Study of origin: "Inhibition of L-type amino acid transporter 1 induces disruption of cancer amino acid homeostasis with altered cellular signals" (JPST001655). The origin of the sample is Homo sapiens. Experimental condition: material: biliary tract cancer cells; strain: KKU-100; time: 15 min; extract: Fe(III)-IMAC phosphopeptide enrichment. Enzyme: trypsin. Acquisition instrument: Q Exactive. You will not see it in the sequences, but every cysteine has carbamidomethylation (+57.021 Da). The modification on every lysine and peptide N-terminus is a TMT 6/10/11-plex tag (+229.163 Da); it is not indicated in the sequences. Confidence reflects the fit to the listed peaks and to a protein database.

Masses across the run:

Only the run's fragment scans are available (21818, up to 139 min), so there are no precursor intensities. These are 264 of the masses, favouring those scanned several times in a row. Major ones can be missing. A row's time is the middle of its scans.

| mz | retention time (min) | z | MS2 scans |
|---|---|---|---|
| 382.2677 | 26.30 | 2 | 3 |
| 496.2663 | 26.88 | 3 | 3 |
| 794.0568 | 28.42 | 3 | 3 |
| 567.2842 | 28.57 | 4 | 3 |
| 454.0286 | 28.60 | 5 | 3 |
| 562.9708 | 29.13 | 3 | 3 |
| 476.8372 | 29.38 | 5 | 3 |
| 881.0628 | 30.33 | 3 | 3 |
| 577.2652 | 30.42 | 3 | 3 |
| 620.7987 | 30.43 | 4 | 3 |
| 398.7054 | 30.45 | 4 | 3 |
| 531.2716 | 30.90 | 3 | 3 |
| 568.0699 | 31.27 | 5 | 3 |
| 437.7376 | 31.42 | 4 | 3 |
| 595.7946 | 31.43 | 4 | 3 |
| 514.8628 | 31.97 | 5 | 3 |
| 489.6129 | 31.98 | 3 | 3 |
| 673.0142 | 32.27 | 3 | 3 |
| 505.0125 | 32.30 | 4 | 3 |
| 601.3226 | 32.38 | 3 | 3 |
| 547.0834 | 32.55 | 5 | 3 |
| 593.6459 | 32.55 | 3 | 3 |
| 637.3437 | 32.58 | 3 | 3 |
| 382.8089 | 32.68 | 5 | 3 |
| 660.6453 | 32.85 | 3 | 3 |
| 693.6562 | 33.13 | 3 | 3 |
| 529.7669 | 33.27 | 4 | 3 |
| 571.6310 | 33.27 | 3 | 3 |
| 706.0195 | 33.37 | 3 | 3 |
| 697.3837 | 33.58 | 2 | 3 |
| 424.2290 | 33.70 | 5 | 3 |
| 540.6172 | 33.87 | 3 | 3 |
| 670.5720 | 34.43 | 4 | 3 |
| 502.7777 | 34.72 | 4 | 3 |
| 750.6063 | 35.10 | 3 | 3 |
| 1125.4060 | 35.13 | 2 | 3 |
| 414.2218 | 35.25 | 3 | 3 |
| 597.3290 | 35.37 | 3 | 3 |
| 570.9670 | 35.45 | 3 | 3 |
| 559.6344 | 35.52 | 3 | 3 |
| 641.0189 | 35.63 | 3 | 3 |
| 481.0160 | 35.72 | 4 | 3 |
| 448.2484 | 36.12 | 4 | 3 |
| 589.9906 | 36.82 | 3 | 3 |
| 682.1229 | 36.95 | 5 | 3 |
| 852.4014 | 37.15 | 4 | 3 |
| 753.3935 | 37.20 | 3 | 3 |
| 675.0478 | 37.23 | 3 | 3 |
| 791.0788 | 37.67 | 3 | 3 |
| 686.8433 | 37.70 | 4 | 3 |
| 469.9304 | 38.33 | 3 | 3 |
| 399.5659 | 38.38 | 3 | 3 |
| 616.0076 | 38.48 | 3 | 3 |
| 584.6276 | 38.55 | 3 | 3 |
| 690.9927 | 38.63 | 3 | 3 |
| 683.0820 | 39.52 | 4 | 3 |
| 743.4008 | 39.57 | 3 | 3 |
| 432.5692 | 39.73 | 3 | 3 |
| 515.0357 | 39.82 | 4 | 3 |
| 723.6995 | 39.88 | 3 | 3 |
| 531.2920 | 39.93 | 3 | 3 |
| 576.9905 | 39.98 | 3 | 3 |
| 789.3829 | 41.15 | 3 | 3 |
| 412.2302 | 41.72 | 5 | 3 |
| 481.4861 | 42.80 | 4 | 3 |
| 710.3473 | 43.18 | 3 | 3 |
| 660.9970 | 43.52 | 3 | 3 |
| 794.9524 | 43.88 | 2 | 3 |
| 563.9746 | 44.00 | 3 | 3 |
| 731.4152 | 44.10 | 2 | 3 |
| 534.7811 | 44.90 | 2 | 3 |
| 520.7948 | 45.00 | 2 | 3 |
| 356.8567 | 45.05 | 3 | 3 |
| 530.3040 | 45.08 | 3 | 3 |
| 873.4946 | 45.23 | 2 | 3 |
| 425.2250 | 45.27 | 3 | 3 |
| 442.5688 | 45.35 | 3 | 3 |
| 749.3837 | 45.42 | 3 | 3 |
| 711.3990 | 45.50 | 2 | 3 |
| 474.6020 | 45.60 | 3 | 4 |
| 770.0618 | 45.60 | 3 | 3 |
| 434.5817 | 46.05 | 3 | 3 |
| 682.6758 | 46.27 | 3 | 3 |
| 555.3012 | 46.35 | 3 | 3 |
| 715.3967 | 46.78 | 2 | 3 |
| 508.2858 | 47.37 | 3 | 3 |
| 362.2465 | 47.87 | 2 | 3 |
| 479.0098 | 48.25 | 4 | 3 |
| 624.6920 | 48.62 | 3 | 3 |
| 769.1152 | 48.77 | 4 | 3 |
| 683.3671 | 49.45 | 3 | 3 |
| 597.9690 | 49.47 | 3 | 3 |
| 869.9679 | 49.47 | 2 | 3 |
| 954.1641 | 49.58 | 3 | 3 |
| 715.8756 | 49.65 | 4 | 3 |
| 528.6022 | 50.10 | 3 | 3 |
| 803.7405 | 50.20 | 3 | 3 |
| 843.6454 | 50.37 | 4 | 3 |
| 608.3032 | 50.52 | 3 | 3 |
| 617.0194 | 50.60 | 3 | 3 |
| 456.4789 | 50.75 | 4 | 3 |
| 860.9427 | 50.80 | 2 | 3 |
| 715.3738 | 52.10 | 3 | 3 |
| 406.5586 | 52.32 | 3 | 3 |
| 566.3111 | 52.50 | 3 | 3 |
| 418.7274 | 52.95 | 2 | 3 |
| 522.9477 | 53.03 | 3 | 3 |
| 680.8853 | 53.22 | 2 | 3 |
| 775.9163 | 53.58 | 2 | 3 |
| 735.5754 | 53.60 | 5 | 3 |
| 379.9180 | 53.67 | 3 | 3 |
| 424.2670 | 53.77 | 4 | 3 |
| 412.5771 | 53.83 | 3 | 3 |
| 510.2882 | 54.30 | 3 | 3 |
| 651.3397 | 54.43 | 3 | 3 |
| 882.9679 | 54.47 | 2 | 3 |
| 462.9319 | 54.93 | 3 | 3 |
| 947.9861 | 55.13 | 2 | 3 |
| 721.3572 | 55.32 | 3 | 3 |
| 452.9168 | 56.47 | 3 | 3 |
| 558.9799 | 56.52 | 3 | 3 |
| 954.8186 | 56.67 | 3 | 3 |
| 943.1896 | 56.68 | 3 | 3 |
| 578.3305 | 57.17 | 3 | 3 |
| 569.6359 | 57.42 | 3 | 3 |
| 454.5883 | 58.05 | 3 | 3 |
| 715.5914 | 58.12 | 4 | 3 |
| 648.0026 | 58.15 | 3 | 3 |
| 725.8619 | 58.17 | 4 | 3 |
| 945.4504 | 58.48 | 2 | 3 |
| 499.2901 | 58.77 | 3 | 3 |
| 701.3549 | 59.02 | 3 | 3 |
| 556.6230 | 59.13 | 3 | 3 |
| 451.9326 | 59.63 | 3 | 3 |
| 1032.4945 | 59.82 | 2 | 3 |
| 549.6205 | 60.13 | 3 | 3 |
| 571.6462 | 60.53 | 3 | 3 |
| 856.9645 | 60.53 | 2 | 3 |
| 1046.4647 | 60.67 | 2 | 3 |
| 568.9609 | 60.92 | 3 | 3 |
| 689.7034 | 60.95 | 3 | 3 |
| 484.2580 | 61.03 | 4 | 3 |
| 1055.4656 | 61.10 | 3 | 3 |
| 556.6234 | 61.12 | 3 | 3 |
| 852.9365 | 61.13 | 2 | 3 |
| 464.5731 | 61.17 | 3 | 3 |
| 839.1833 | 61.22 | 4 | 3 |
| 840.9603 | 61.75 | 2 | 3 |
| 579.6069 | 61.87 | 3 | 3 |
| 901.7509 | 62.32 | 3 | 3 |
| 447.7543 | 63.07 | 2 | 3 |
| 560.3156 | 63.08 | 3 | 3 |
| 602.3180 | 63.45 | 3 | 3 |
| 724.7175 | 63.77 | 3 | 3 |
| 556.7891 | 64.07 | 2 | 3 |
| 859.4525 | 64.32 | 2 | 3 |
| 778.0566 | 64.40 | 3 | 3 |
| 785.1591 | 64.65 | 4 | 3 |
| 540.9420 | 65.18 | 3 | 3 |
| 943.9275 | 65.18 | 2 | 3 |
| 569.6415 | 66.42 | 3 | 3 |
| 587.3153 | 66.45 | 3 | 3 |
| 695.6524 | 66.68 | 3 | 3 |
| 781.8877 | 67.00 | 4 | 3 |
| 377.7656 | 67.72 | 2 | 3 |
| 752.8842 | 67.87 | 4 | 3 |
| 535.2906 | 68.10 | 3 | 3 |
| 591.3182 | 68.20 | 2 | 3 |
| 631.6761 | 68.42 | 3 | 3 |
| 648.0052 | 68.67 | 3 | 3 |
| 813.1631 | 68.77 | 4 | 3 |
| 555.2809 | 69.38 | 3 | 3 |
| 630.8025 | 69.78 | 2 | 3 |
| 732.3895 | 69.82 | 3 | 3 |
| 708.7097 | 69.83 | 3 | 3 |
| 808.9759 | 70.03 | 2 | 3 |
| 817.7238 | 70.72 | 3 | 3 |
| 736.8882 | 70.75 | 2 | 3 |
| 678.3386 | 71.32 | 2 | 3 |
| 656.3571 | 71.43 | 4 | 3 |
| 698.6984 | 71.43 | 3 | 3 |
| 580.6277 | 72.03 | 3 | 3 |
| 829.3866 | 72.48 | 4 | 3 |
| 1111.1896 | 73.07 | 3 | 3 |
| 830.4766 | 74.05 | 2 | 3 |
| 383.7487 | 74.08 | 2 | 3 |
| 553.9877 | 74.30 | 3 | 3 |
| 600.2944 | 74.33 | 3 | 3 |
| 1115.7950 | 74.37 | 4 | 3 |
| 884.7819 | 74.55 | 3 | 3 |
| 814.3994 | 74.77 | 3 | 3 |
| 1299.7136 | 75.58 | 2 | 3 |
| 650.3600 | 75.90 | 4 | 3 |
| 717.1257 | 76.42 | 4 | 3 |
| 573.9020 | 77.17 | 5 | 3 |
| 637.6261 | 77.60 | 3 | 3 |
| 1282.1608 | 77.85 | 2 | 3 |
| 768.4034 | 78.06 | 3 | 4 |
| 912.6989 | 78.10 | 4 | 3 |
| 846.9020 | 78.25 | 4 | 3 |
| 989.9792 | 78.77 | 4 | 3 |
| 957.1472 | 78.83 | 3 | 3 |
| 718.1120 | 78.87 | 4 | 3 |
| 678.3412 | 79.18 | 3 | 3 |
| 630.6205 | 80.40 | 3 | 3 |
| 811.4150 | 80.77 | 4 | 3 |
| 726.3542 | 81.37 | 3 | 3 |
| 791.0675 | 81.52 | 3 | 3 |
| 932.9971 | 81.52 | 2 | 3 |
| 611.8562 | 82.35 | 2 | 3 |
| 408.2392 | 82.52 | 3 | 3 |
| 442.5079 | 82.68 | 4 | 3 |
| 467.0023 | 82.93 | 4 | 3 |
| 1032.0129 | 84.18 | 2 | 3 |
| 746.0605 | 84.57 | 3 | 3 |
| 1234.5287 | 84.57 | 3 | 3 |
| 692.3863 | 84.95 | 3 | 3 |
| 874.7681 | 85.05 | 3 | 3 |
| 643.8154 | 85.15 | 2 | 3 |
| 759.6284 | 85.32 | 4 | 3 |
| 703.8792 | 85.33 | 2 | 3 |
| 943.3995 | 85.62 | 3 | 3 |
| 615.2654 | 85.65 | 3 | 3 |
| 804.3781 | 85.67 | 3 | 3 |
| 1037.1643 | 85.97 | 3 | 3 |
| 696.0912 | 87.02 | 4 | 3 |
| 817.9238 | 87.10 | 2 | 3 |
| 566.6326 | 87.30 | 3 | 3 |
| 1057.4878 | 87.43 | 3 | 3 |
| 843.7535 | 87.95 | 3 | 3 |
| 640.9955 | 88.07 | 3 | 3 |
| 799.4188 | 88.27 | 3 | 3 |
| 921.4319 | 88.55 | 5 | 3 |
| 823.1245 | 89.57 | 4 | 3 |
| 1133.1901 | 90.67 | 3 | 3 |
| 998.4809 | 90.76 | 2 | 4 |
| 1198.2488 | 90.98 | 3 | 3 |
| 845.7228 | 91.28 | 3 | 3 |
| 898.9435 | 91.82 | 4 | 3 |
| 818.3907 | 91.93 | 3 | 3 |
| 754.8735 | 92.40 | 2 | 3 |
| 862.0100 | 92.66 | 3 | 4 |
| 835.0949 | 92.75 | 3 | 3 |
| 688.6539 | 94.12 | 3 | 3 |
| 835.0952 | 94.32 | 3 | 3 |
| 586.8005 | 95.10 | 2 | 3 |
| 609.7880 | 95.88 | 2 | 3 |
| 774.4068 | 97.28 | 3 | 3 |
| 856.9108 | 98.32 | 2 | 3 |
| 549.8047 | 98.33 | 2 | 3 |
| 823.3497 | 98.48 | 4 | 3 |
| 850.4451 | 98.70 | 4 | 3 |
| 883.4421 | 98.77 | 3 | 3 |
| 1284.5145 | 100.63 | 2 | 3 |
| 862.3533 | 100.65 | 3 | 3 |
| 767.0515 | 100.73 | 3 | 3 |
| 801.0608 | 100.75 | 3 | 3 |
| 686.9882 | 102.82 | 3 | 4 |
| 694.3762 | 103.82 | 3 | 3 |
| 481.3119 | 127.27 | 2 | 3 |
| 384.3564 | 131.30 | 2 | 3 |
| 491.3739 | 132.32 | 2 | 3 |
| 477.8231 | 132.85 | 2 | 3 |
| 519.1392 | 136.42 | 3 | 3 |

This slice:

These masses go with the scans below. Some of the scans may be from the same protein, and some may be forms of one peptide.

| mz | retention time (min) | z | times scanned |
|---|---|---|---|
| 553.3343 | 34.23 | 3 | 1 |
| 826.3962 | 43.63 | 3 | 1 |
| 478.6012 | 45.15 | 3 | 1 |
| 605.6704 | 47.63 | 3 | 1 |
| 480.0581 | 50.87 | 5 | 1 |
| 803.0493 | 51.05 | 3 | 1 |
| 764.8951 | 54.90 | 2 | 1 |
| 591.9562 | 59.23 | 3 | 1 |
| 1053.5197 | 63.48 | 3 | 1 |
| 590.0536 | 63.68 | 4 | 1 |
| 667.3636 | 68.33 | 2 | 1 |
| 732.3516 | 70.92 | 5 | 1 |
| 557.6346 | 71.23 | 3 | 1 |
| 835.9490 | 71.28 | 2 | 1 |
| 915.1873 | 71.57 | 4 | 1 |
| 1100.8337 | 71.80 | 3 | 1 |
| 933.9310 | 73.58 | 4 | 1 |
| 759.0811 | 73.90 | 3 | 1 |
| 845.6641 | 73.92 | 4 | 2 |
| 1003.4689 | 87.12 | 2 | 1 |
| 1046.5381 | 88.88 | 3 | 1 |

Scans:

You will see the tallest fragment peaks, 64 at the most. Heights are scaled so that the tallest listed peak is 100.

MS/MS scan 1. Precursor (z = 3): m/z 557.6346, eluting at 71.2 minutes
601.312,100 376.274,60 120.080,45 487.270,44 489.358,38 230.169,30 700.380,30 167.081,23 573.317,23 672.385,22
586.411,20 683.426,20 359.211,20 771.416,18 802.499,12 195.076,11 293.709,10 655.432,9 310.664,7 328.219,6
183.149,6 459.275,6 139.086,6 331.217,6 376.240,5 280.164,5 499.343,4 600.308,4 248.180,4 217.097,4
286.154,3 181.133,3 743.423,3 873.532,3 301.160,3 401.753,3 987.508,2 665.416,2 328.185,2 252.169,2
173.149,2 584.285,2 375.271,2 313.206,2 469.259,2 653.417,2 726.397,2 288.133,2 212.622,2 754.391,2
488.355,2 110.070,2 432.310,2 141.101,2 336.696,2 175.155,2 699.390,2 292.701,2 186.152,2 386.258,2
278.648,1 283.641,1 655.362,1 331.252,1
Suggested sequence: EQNVAFS(+79.97)PLK
Certainty: 0.99
Identified fragments: b3 (601.312); y1 (376.274); immonium F (120.080); b2 (487.270); y2 (489.358); cleaved tag (230.169); b4 (700.380); a3 (573.317); a4 (672.385); y3 (586.411); b1 (359.211); b5 (771.416); y5-H3PO4 (802.499); y3^2 (293.709); y4-H3PO4 (655.432); y4-H3PO4^2 (328.219); a2 (459.275); a1 (331.217); a5 (743.423); y6-H3PO4 (873.532); y5-H3PO4^2 (401.753); b7-H3PO4 (987.508); b3-NH3 (584.285); b2-H2O (469.259); b5-NH3 (754.391)

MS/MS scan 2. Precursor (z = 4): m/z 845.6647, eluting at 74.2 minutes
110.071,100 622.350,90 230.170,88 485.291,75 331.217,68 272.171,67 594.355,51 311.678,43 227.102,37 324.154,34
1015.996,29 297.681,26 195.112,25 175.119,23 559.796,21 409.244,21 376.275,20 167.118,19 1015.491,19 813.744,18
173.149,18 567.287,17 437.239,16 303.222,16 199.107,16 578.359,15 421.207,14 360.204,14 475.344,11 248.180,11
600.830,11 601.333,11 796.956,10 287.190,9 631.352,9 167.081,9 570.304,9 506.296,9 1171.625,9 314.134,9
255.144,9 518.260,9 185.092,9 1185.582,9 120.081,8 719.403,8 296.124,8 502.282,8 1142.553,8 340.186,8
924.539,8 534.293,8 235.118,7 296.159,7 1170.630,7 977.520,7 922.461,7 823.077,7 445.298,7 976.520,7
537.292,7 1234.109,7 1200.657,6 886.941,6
Suggested sequence: TPGHPPPPEIPSELGACDFEKPES(+79.97)PR
Certainty: 0.90
Identified fragments: immonium H (110.071); b4 (622.350); cleaved tag (230.170); b3 (485.291); b1 (331.217); y2 (272.171); a4 (594.355); b4^2 (311.678); int. PE (227.102); int. PPE (324.154); y16-H3PO4^2 M+1 (1015.996); int. PP (195.112); y1 (175.119); int. PP-CO (167.118); y16-H3PO4^2 (1015.491); y5-H3PO4 (567.287); int. PPEI (437.239); a1 (303.222); int. PE-CO (199.107); int. PPPE (421.207); b5^2 (360.204); y8-H3PO4^2 (600.830); y8-H3PO4^2 M+1 (601.333); int. PS-H2O (167.081); b9^2 (570.304); int. PSE (314.134); y2-NH3 (255.144); int. PPPPE (518.260); int. PS (185.092); immonium F (120.081); b5 (719.403); int. PSE-H2O (296.124); int. PEI (340.186); y6-H3PO4 (924.539); int. PPPEI (534.293); int. HP (235.118); y8-H3PO4 (1200.657)

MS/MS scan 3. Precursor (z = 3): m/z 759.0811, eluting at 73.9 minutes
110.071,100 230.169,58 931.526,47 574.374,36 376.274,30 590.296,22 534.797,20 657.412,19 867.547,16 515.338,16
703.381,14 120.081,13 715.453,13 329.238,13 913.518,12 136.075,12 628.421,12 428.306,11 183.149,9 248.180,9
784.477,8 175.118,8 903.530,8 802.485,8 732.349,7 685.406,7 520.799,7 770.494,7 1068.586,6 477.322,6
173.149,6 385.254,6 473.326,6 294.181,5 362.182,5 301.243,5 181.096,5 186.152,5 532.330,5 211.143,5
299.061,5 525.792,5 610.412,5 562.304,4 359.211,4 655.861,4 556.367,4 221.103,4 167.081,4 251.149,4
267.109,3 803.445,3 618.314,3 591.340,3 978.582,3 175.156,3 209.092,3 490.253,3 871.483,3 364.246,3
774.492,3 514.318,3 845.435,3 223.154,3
Suggested sequence: VVSISSEHLEPIT(+79.97)PTK
Certainty: 0.99
Identified fragments: immonium H (110.071); cleaved tag (230.169); b7 (931.526); y3 (574.374); y1 (376.274); b8^2 (534.797); y4-H3PO4 (657.412); y6-H3PO4 (867.547); b3 (515.338); b5 (715.453); b1 (329.238); b7-H2O (913.518); b4 (628.421); b2 (428.306); int. PI-CO (183.149); b6-H2O (784.477); a7 (903.530); b6 (802.485); y5-H3PO4 (770.494); b8 (1068.586); y2 (477.322); a1 (301.243); int. PI (211.143); b8-H2O^2 (525.792); b4-H2O (610.412); b10^2 (655.861); y3-H2O (556.367); int. HL (251.149); int. EH (267.109); b9^2 (591.340); a6 (774.492); int. HL-CO (223.154)

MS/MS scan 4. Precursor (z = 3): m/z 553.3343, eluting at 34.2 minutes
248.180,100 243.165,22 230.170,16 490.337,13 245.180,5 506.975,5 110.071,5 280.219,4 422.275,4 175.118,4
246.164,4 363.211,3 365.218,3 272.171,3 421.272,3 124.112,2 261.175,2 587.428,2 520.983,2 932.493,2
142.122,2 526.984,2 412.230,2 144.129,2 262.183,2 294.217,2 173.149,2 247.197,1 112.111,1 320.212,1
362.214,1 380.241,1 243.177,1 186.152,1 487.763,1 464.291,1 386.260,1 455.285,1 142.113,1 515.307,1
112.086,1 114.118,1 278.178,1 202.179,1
Suggested sequence: KPY(+79.97)LELK
Certainty: 0.90
Identified fragments: cleaved tag (230.170); y2^2 (245.180); b1 (587.428); b1^2 (294.217); y5^2 (487.763)

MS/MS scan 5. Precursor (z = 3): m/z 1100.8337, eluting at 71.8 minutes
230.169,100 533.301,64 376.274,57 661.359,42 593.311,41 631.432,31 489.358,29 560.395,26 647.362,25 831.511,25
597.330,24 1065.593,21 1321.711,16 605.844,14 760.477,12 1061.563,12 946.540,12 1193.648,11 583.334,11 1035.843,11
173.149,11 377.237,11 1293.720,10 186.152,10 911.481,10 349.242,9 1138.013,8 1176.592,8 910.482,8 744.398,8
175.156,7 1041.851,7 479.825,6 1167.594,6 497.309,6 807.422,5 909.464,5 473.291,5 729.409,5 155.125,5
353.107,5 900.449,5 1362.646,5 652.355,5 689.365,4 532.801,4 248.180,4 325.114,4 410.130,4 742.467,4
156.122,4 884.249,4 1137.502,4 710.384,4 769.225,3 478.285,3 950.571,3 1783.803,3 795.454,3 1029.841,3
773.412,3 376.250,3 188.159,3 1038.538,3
Suggested sequence: FTDKDQQPS(+79.97)GS(+79.97)EGEDDDAEAALK
Certainty: 0.99
Identified fragments: cleaved tag (230.169); b5^2 (533.301); y1 (376.274); b7^2 (661.359); b3 (593.311); y4 (631.432); y2 (489.358); y3 (560.395); y6 (831.511); b6^2 (597.330); b5 (1065.593); b7 (1321.711); y5 (760.477); y8 (1061.563); y7 (946.540); b6 (1193.648); b1 (377.237); a7 (1293.720); a1 (349.242); y9 (1176.592); b9-H3PO4^2 (744.398); int. DK (473.291); int. KDQQ (729.409); y11 (1362.646); b7-H2O^2 (652.355); int. TDKD (689.365); y5-H2O (742.467); b2 (478.285); b4 (950.571)

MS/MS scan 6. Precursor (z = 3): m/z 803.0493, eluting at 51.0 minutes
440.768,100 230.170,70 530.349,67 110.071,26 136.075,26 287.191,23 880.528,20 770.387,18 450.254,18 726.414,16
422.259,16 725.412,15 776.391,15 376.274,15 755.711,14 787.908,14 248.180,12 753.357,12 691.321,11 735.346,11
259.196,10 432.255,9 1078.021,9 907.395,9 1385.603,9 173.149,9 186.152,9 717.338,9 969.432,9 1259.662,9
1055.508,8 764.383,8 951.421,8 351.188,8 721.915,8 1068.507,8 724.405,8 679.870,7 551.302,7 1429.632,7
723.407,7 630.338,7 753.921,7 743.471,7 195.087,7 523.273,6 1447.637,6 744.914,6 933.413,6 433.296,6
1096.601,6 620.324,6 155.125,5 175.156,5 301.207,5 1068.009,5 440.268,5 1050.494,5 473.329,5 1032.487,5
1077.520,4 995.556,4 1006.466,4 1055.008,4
Suggested sequence: GYTS(+79.97)DSEVYTDHGRPGK
Certainty: 0.80
Other candidates: GYTSDS(+79.97)EVYTDHGRPGK (prob. 0.20)
Identified fragments for the first candidate: y6^2 (440.768); cleaved tag (230.170); y3 (530.349); immonium H (110.071); immonium Y (136.075); b1 (287.191); y6 (880.528); prec-H3PO4^3 (770.387); b2 (450.254); a2 (422.259); y1 (376.274); y12^2 (787.908); b5-H3PO4 (735.346); a1 (259.196); y6-NH3^2 (432.255); y9 (1259.662); b7-H3PO4 (951.421); int. HGR (351.188); y10^2 (679.870); b3 (551.302); b11-H3PO4 (1429.632); y9^2 (630.338); y5 (743.471); int. HG (195.087); y2 (433.296); y8 (1096.601); b4-H3PO4 (620.324); b8-H3PO4 (1050.494); y7 (995.556)

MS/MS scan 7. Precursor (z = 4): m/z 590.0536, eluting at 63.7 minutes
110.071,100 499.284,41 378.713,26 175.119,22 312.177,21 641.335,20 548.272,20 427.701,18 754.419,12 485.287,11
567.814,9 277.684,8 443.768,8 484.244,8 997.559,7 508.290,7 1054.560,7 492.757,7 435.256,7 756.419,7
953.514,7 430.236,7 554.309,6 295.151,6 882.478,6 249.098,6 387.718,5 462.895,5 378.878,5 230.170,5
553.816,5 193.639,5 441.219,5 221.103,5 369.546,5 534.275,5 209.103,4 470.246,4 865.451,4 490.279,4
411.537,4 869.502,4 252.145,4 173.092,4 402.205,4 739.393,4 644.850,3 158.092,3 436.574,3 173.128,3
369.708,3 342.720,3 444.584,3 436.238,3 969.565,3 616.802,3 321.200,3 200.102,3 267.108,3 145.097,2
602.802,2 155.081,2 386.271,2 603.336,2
Suggested sequence: RVS(+79.97)SDLQHATAQLSLEHR
Certainty: 0.90
Other candidates: RVSS(+79.97)DLQHATAQLSLEHR (prob. 0.10)
Identified fragments for the first candidate: immonium H (110.071); b7-H3PO4^2 (499.284); b5-H3PO4^2 (378.713); y1 (175.119); y2 (312.177); y5 (641.335); b7^2 (548.272); b5^2 (427.701); y6 (754.419); b8-H3PO4^2 (567.814); b3-H3PO4^2 (277.684); b6^2 (484.244); b7-H3PO4 (997.559); y9 (1054.560); b6-H3PO4^2 (435.256); b5-H3PO4 (756.419); y8 (953.514); y4 (554.309); y2-NH3 (295.151); y7 (882.478); int. EH-H2O (249.098); cleaved tag (230.170); b1^2 (193.639); y3 (441.219); int. HA (209.103); y7-NH3 (865.451); b8^3 (411.537); b6-H3PO4 (869.502); y6^3 (252.145); int. AT (173.092); y1-NH3 (158.092); b8^2 (616.802); b4-H3PO4^2 (321.200); int. AQ (200.102); int. EH (267.108); int. AT-CO (145.097); int. AT-H2O (155.081); b1 (386.271); b9-H3PO4^2 (603.336)

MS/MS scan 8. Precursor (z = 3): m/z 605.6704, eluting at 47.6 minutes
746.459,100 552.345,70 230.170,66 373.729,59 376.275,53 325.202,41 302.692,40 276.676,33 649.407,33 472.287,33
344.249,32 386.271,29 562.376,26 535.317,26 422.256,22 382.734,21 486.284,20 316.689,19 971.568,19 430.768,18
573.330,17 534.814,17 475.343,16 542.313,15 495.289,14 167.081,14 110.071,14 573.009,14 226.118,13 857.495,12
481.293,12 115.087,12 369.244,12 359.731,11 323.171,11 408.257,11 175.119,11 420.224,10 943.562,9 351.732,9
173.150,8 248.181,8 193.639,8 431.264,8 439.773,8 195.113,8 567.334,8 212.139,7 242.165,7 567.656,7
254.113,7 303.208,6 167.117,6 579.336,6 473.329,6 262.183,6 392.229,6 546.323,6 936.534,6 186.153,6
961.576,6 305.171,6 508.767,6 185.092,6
Suggested sequence: RPS(+79.97)PPPQPSSVK
Certainty: 0.99
Identified fragments: y5 (746.459); b3-H3PO4 (552.345); cleaved tag (230.170); y5^2 (373.729); y1 (376.275); b3-H3PO4^2 (276.676); y4 (649.407); b1 (386.271); y3 (562.376); b6-H3PO4^2 (422.256); y7^2 (486.284); y7 (971.568); y8^2 (534.814); y2 (475.343); int. PS-H2O (167.081); prec-H3PO4^3 (573.009); int. PQ (226.118); y6-NH3 (857.495); int. PPQ (323.171); int. PPPQ (420.224); b1^2 (193.639); int. PP (195.113); b2^2 (242.165); int. PP-CO (167.117); int. PS (185.092)

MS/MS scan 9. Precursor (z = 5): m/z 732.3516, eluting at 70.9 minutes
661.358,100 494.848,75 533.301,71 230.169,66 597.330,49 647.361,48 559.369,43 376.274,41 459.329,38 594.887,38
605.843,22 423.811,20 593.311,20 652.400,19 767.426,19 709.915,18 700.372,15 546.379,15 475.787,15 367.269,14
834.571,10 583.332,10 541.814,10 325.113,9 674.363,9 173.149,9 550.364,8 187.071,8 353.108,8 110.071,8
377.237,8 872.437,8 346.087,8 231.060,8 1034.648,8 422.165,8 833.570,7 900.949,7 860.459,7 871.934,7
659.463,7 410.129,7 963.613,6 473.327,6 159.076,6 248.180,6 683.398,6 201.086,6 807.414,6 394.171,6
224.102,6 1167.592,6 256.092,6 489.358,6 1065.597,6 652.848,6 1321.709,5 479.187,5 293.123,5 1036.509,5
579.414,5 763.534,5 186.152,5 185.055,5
Against scan 5, this peptide measures about 357.24 Da heavier. Shared peaks include scan 5's b1, b3, b5, b5^2, b6^2, b7, b7^2 and y1.
Suggested sequence: FTDKDQQPS(+79.97)GS(+79.97)EGEDDDAEAALKK
Certainty: 0.99
Identified fragments: b7^2 (661.358); y5^2 (494.848); b5^2 (533.301); cleaved tag (230.169); b6^2 (597.330); y6^2 (559.369); y1 (376.274); y4^2 (459.329); y7^2 (594.887); y3^2 (423.811); b3 (593.311); y8^2 (652.400); y10^2 (767.426); y9^2 (709.915); b4^2 (475.787); y2^2 (367.269); y6-H2O^2 (550.364); int. EG (187.071); b1 (377.237); int. DDD (346.087); int. DD (231.060); y12^2 (860.459); int. EG-CO (159.076); int. AE (201.086); b5 (1065.597); b7-NH3^2 (652.848); b7 (1321.709)

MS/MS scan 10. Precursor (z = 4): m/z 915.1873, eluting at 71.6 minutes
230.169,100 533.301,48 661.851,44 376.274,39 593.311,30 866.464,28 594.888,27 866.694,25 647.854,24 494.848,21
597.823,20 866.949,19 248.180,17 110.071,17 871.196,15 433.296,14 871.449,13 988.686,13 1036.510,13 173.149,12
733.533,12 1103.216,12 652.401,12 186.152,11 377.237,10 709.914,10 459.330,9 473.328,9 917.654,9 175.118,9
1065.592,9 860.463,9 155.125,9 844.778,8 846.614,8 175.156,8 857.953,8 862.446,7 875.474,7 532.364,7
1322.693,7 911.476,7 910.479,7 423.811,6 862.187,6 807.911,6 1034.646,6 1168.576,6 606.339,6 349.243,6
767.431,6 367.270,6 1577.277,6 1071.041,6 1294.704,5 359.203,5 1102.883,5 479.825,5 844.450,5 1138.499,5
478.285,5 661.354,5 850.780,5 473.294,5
The same neutral mass as scan 9, at another charge. Recurring here: scan 9's y3^2, y4^2, y5^2, y7^2, y8^2, y9^2, y10^2 and y12^2.
Suggested sequence: FTDKDQQPS(+79.97)GS(+79.97)EGEDDDAEAALKK
Certainty: 0.99
Identified fragments: cleaved tag (230.169); b5^2 (533.301); y1 (376.274); b3 (593.311); y7^2 (594.888); y5^2 (494.848); y5 (988.686); y2 (733.533); y8^2 (652.401); b1 (377.237); y9^2 (709.914); y4^2 (459.330); y4 (917.654); b5 (1065.592); y12^2 (860.463); y3 (846.614); y3^2 (423.811); a1 (349.243); y10^2 (767.431); y2^2 (367.270); b2 (478.285); b7^2 (661.354)

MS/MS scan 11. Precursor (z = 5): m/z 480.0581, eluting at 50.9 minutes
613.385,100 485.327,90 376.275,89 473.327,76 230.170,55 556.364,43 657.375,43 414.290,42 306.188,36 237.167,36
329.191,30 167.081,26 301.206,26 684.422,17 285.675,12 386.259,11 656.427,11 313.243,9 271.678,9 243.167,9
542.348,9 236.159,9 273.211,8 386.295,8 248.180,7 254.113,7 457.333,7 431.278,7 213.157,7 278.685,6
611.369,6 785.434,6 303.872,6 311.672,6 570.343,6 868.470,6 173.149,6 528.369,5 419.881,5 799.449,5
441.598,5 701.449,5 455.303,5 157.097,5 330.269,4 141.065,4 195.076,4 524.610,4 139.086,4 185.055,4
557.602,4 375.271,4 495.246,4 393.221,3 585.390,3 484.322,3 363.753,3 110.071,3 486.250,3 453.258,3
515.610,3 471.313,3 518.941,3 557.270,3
Suggested sequence: AIQDQLVFSVSVEM(+15.99)LRCR
Certainty: 0.90
Identified fragments: cleaved tag (230.170); b4 (657.375); b2 (414.290); b1 (301.206); b3 (542.348); a1 (273.211); a2 (386.295); b5 (785.434)

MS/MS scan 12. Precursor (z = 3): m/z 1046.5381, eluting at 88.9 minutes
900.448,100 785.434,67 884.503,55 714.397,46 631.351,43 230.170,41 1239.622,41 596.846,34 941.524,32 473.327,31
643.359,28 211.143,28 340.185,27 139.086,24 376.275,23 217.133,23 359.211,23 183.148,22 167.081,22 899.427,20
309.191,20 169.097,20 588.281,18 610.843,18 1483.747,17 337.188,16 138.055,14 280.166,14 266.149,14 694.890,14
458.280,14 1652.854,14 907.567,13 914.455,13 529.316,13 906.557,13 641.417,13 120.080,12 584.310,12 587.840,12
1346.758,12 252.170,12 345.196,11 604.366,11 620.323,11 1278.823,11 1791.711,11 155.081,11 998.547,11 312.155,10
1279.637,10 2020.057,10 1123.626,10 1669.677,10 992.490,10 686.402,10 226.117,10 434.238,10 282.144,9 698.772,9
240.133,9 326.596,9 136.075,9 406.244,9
Suggested sequence: EVAGGAAVGLS(+79.97)PPAPAPFPLEPGDAATAAAR
Certainty: 0.90
Identified fragments: y10 (900.448); b7 (785.434); b8 (884.503); b6 (714.397); y7 (631.351); cleaved tag (230.170); y13 (1239.622); b9 (941.524); b5 (643.359); int. PL (211.143); int. PLE (340.185); b1 (359.211); int. PL-CO (183.148); int. PA (169.097); y15 (1483.747); int. PAPA (337.188); int. PPA (266.149); b2 (458.280); b3 (529.316); immonium F (120.080); int. PFPLE (584.310); y13^2 (620.323); int. PG (155.081); b11-H3PO4 (1123.626); a6 (686.402); int. PPAPA (434.238); int. APA (240.133)

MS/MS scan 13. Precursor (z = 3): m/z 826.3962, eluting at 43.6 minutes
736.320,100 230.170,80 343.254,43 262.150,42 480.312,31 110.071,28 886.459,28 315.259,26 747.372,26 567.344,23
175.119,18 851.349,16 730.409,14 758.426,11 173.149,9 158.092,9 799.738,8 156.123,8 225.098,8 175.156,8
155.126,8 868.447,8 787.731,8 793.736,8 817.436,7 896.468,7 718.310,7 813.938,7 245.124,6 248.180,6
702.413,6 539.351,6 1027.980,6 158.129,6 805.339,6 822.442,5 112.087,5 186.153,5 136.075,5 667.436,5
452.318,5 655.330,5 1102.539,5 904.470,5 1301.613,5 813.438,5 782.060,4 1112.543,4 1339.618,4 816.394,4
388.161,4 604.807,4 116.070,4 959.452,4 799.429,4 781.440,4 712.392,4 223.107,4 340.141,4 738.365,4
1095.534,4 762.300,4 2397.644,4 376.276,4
Suggested sequence: LHSYSSPS(+79.97)TKN(+0.98)SSGGGESR
Certainty: 0.90
Identified fragments: y8 (736.320); cleaved tag (230.170); b1 (343.254); y2 (262.150); b2 (480.312); immonium H (110.071); b6-H2O (886.459); a1 (315.259); b3 (567.344); y1 (175.119); y9 (851.349); b4 (730.409); y1-NH3 (158.092); int. HS (225.098); prec-H3PO4^3 (793.736); b5 (817.436); y8-H2O (718.310); y2-NH3 (245.124); a4 (702.413); a3 (539.351); b11-H3PO4^2 (822.442); immonium R-NH3 (112.087); immonium Y (136.075); a2 (452.318); y11^2 (655.330); b6 (904.470); int. HSY (388.161); y10^2 (604.807); b5-H2O (799.429); b4-H2O (712.392); y13-H3PO4^2 (738.365)

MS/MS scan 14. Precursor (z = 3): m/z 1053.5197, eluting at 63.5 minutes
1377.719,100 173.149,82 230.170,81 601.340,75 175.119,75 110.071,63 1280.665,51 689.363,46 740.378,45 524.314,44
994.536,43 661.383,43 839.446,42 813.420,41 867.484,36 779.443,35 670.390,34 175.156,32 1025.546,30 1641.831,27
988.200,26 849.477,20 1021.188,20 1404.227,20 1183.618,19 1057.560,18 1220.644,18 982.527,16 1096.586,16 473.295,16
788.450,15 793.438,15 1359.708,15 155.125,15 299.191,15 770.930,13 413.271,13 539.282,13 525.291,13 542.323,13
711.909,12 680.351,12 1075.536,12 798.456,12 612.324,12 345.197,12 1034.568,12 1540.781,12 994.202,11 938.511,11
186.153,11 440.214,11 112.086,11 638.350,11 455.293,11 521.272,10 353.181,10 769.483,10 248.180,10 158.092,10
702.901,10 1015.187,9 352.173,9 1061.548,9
Suggested sequence: S(+79.97)RSPLDKDT(+79.97)YPPSASVVGASVGGHR
Certainty: 0.50
Other candidates: SRS(+79.97)PLDKDT(+79.97)YPPSASVVGASVGGHR (prob. 0.35); SRS(+79.97)PLDKDTY(+79.97)PPSASVVGASVGGHR (prob. 0.05); S(+79.97)RSPLDKDTY(+79.97)PPSASVVGASVGGHR (prob. 0.05)
Identified fragments for the first candidate: y15 (1377.719); cleaved tag (230.170); y1 (175.119); immonium H (110.071); y14 (1280.665); y15^2 (689.363); y8 (740.378); y9 (839.446); b6-H3PO4 (867.484); b8-H3PO4^2 (670.390); y11 (1025.546); y13 (1183.618); y12 (1096.586); int. DK (473.295); y15-H2O (1359.708); int. PPSASV (539.282); y5 (525.291); b3-H3PO4 (542.323); int. PLDKD (798.456); y6 (612.324); y16 (1540.781); y10 (938.511); int. PPSAS (440.214); immonium R-NH3 (112.086); b2-H3PO4 (455.293); int. PPSA (353.181); y1-NH3 (158.092); y3-NH3 (352.173)

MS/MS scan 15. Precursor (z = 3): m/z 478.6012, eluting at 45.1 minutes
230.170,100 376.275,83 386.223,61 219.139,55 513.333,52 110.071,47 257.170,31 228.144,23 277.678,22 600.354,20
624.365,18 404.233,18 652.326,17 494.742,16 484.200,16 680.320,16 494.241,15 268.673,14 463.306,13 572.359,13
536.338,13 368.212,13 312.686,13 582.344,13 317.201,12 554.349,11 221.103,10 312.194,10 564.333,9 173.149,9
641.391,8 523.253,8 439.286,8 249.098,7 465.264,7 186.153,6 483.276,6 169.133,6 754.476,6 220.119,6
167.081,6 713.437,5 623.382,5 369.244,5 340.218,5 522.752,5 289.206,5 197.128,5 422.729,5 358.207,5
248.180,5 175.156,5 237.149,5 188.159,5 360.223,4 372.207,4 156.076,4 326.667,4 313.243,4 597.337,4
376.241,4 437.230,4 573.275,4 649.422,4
Suggested sequence: SS(+79.97)PVLQHK
Certainty: 0.98
Identified fragments: cleaved tag (230.170); y1 (376.275); b2-H3PO4 (386.223); y2 (513.333); immonium H (110.071); y2^2 (257.170); y3-NH3 (624.365); a4 (652.326); b2 (484.200); b4 (680.320); y3-NH3^2 (312.686); b4-H3PO4 (582.344); b1 (317.201); y3 (641.391); b3-H3PO4 (483.276); int. PV-CO (169.133); y4 (754.476); y3-H2O (623.382); a1 (289.206); int. PV (197.128)

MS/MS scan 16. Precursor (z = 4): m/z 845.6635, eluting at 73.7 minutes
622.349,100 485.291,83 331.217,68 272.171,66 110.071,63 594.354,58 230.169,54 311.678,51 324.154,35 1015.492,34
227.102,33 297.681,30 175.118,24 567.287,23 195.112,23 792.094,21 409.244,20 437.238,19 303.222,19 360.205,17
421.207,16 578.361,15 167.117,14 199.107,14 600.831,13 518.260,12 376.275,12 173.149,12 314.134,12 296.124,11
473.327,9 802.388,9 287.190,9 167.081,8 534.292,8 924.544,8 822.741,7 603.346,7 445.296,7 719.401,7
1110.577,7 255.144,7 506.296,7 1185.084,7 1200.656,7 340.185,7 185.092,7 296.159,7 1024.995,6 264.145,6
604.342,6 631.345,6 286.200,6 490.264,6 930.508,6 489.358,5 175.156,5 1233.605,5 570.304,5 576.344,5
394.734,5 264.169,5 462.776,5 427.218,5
Same precursor as scan 2. Shared peaks include scan 2's b3, b4, b4^2, b5, b5^2, b9^2, y1 and y2.
Suggested sequence: TPGHPPPPEIPSELGACDFEKPES(+79.97)PR
Certainty: 0.99
Identified fragments: b4 (622.349); b3 (485.291); b1 (331.217); y2 (272.171); immonium H (110.071); a4 (594.354); cleaved tag (230.169); b4^2 (311.678); int. PPE (324.154); y16-H3PO4^2 (1015.492); int. PE (227.102); y1 (175.118); y5-H3PO4 (567.287); int. PP (195.112); int. PPEI (437.238); a1 (303.222); b5^2 (360.205); int. PPPE (421.207); int. PP-CO (167.117); int. PE-CO (199.107); y8-H3PO4^2 (600.831); int. PPPPE (518.260); int. PSE (314.134); int. PSE-H2O (296.124); y12-H3PO4^2 (802.388); int. PS-H2O (167.081); int. PPPEI (534.292); y6-H3PO4 (924.544); b5 (719.401); y2-NH3 (255.144); y19-H3PO4^2 (1185.084); y8-H3PO4 (1200.656); int. PEI (340.185); int. PS (185.092); b4-H2O (604.342); int. PPPPEI (631.345); y20-H3PO4^2 (1233.605); b9^2 (570.304); y6-H3PO4^2 (462.776); int. EIPS (427.218)

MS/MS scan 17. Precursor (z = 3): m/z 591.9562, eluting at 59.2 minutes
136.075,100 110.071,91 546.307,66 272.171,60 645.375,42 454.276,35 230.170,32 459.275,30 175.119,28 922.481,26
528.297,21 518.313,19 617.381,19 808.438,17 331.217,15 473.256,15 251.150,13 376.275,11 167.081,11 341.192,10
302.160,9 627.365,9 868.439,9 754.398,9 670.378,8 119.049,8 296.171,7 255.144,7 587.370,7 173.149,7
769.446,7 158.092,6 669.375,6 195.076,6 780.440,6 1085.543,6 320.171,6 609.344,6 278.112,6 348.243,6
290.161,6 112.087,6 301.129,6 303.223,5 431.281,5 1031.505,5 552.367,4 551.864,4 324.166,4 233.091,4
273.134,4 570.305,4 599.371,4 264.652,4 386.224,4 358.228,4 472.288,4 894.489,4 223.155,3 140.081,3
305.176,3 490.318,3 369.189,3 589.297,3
Suggested sequence: TQSVYNYHLS(+79.97)PR
Certainty: 0.99
Identified fragments: immonium Y (136.075); immonium H (110.071); b3 (546.307); y2 (272.171); b4 (645.375); y4-H3PO4 (454.276); cleaved tag (230.170); b2 (459.275); y1 (175.119); b6 (922.481); b3-H2O (528.297); a3 (518.313); a4 (617.381); b5 (808.438); b1 (331.217); int. HL (251.150); y3-H3PO4 (341.192); b4-H2O (627.365); y7-H3PO4 (868.439); y6-H3PO4 (754.398); y5-H3PO4^2 (296.171); y2-NH3 (255.144); y1-NH3 (158.092); a5 (780.440); b7 (1085.543); int. YN (278.112); immonium R-NH3 (112.087); int. YH (301.129); a1 (303.223); a2 (431.281); y8-H3PO4 (1031.505); int. YH-CO (273.134); a6 (894.489); int. HL-CO (223.155)

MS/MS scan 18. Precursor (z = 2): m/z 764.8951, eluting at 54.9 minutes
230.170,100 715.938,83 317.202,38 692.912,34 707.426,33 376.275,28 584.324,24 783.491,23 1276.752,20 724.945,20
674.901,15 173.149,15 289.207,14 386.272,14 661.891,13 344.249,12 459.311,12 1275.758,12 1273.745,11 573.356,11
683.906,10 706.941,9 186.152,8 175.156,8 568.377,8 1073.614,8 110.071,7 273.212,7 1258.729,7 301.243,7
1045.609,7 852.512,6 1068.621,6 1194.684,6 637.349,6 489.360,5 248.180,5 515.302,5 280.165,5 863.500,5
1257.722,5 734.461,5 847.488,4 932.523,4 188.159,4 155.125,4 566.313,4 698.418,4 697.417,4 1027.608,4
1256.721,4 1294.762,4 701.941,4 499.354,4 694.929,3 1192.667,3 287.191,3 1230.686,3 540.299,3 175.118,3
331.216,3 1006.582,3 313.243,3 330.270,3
Suggested sequence: SPTS(+79.97)PLNM(+15.99)K
Certainty: 0.99
Identified fragments: cleaved tag (230.170); b1 (317.202); y1 (376.275); b4-H3PO4 (584.324); y5-CH4SO (783.491); a1 (289.207); y2-CH4SO (459.311); y3-CH4SO (573.356); y3 (637.349); b3 (515.302); y5 (847.488)

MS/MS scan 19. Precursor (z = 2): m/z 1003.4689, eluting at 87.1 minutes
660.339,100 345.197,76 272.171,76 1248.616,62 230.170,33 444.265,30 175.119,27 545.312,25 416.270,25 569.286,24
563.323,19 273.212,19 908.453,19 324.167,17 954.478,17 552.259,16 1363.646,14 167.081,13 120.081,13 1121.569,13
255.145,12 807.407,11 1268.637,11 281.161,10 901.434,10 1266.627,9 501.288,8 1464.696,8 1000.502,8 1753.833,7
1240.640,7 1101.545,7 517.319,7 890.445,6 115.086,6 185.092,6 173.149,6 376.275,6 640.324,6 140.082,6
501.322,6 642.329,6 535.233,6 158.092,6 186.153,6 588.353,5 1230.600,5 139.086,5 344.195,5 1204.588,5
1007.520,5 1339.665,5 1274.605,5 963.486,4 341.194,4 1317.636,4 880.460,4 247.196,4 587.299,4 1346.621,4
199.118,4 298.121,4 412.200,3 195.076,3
Suggested sequence: DVTN(+0.98)FT(+79.97)VGGFAPMSPR
Certainty: 0.90
Identified fragments: b4 (660.339); b1 (345.197); y2 (272.171); y12-H3PO4 (1248.616); cleaved tag (230.170); b2 (444.265); y1 (175.119); b3 (545.312); a2 (416.270); y5-H2O (569.286); prec-H3PO4^2 (954.478); y13-H3PO4 (1363.646); int. SP-H2O (167.081); immonium F (120.081); y2-NH3 (255.145); b5 (807.407); y9-H2O (901.434); y14-H3PO4 (1464.696); y10-H2O (1000.502); y11-H3PO4 (1101.545); a3 (517.319); b6-H3PO4 (890.445); int. SP (185.092); y6-H2O (640.324); b4-H2O (642.329); y1-NH3 (158.092); y3-H2O (341.194); y5 (587.299)

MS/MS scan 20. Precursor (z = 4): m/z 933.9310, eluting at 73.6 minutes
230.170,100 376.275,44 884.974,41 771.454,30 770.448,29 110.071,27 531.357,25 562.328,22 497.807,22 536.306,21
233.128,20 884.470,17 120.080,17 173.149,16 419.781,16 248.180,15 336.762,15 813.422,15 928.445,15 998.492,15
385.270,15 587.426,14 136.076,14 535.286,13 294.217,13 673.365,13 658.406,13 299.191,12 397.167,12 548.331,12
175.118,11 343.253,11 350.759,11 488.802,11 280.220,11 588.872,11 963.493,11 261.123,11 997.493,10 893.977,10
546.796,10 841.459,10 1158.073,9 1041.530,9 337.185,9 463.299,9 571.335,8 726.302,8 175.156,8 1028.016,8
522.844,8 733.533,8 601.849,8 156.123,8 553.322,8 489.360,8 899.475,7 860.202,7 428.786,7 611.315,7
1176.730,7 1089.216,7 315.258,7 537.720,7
Suggested sequence: no reliable match

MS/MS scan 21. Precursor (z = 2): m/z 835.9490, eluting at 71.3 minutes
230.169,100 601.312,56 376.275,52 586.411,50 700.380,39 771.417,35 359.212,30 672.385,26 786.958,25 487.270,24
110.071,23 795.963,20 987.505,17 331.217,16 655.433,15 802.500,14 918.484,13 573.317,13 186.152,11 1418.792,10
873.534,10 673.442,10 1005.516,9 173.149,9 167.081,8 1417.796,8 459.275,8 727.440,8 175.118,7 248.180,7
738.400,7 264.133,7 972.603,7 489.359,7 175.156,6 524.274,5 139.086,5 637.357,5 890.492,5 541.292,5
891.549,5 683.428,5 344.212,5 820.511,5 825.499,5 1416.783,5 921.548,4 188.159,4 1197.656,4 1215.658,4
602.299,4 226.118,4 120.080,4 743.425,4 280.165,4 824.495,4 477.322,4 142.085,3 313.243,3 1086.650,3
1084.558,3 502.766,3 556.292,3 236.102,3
Same neutral mass as scan 1, in a different charge state and at about the same time. The peaks in common include scan 1's b1, b2, b3, b4, b5, y1, y2 and y3.
Suggested sequence: EQNVAFS(+79.97)PLK
Certainty: 0.99
Identified fragments: cleaved tag (230.169); b3 (601.312); y1 (376.275); y3 (586.411); b4 (700.380); b5 (771.417); b1 (359.212); a4 (672.385); prec-H3PO4^2 (786.958); b2 (487.270); b7-H3PO4 (987.505); a1 (331.217); y4-H3PO4 (655.433); y5-H3PO4 (802.500); b6 (918.484); a3 (573.317); y6-H3PO4 (873.534); a2 (459.275); y7-H3PO4 (972.603); y2 (489.359); a6 (890.492); immonium F (120.080); a5 (743.425); y8-H3PO4 (1086.650); b8-H3PO4 (1084.558)

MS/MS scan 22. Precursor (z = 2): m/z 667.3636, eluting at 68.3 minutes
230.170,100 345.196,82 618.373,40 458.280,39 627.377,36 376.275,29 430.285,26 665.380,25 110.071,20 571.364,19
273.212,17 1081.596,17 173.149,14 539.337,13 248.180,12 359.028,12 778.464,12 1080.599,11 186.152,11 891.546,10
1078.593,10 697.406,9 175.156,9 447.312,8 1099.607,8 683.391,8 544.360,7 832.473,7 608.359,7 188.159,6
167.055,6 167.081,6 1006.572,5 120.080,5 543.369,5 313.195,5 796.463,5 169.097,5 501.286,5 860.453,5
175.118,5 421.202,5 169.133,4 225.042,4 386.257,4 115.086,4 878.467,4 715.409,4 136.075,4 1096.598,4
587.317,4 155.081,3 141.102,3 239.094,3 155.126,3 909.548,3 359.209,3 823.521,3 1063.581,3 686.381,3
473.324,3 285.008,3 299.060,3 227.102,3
Suggested sequence: DIIGS(+79.97)YK
Certainty: 0.65
Identified fragments: cleaved tag (230.170); b1 (345.196); prec-H3PO4^2 (618.373); b2 (458.280); y1 (376.275); a2 (430.285); y4-H3PO4 (665.380); b3 (571.364); y2 (539.337); y5-H3PO4 (778.464); y6-H3PO4 (891.546); b5-H3PO4 (697.406); y3-H3PO4 (608.359); a3 (543.369); immonium Y (136.075)

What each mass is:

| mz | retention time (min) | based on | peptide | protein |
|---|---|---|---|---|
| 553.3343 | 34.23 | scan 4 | KPY(+79.97)LELK | USP4 |
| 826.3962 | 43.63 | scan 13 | LHSYSSPS(+79.97)TKN(+0.98)SSGGGESR | RBM15 |
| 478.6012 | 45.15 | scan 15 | SS(+79.97)PVLQHK | CCDC88A |
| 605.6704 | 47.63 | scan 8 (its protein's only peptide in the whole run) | RPS(+79.97)PPPQPSSVK | WWC1 (rests on one peptide) |
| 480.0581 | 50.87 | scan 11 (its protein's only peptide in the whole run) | AIQDQLVFSVSVEM(+15.99)LRCR | OTUD6A (rests on one peptide) |
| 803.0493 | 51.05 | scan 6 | GYTS(+79.97)DSEVYTDHGRPGK (site uncertain) | GBF1 |
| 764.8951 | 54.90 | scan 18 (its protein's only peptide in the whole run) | SPTS(+79.97)PLNM(+15.99)K | SMARCA1 (rests on one peptide) |
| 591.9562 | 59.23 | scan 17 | TQSVYNYHLS(+79.97)PR | ERF |
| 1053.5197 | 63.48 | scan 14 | S(+79.97)RSPLDKDT(+79.97)YPPSASVVGASVGGHR (site uncertain) | RBM15 |
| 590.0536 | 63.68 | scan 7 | RVS(+79.97)SDLQHATAQLSLEHR (site uncertain) | ERF |
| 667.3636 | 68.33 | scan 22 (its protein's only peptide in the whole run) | DIIGS(+79.97)YK (uncertain) | TBC1D2B, if the peptide is right (rests on one peptide) |
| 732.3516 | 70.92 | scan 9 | FTDKDQQPS(+79.97)GS(+79.97)EGEDDDAEAALKK | THUMPD1 |
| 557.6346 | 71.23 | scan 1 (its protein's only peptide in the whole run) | EQNVAFS(+79.97)PLK | DPYD (rests on one peptide) |
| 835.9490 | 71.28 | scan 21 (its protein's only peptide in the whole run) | EQNVAFS(+79.97)PLK | DPYD (rests on one peptide) |
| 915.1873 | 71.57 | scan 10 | FTDKDQQPS(+79.97)GS(+79.97)EGEDDDAEAALKK | THUMPD1 |
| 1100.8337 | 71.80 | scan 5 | FTDKDQQPS(+79.97)GS(+79.97)EGEDDDAEAALK | THUMPD1 |
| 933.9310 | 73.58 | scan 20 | unlabelled | - |
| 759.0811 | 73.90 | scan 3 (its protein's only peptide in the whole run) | VVSISSEHLEPIT(+79.97)PTK | SUPT5H (rests on one peptide) |
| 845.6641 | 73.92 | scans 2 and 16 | TPGHPPPPEIPSELGACDFEKPES(+79.97)PR | GBF1 |
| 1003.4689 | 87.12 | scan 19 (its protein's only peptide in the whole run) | DVTN(+0.98)FT(+79.97)VGGFAPMSPR | SUPT5H (rests on one peptide) |
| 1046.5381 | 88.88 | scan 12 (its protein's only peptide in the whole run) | EVAGGAAVGLS(+79.97)PPAPAPFPLEPGDAATAAAR | SIX4 (rests on one peptide) |

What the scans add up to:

- Scans 2, 6 and 16: 2 peptides of Golgi-specific brefeldin A-resistance guanine nucleotide exchange factor 1 (GBF1, Q92538). These scans cover residues 1316-1332 and 1751-1776 of its 1860 residues.
- Scans 3 and 19: 2 peptides of Transcription elongation factor SPT5 (SUPT5H, O00267). These scans cover residues 653-668 and 1022-1037 of its 1087 residues.
- Scans 5, 9 and 10: 2 peptides of THUMP domain-containing protein 1 (THUMPD1, Q9NXG2). These scans cover residues 78-101 of its 353 residues.
- Scans 7 and 17: 2 peptides of ETS domain-containing transcription factor ERF (ERF, P50548). These scans cover residues 318-329 and 529-546 of its 548 residues.
- Scans 13 and 14: 2 peptides of RNA-binding protein 15 (RBM15, Q96T37). These scans cover residues 123-141 and 257-281 of its 977 residues.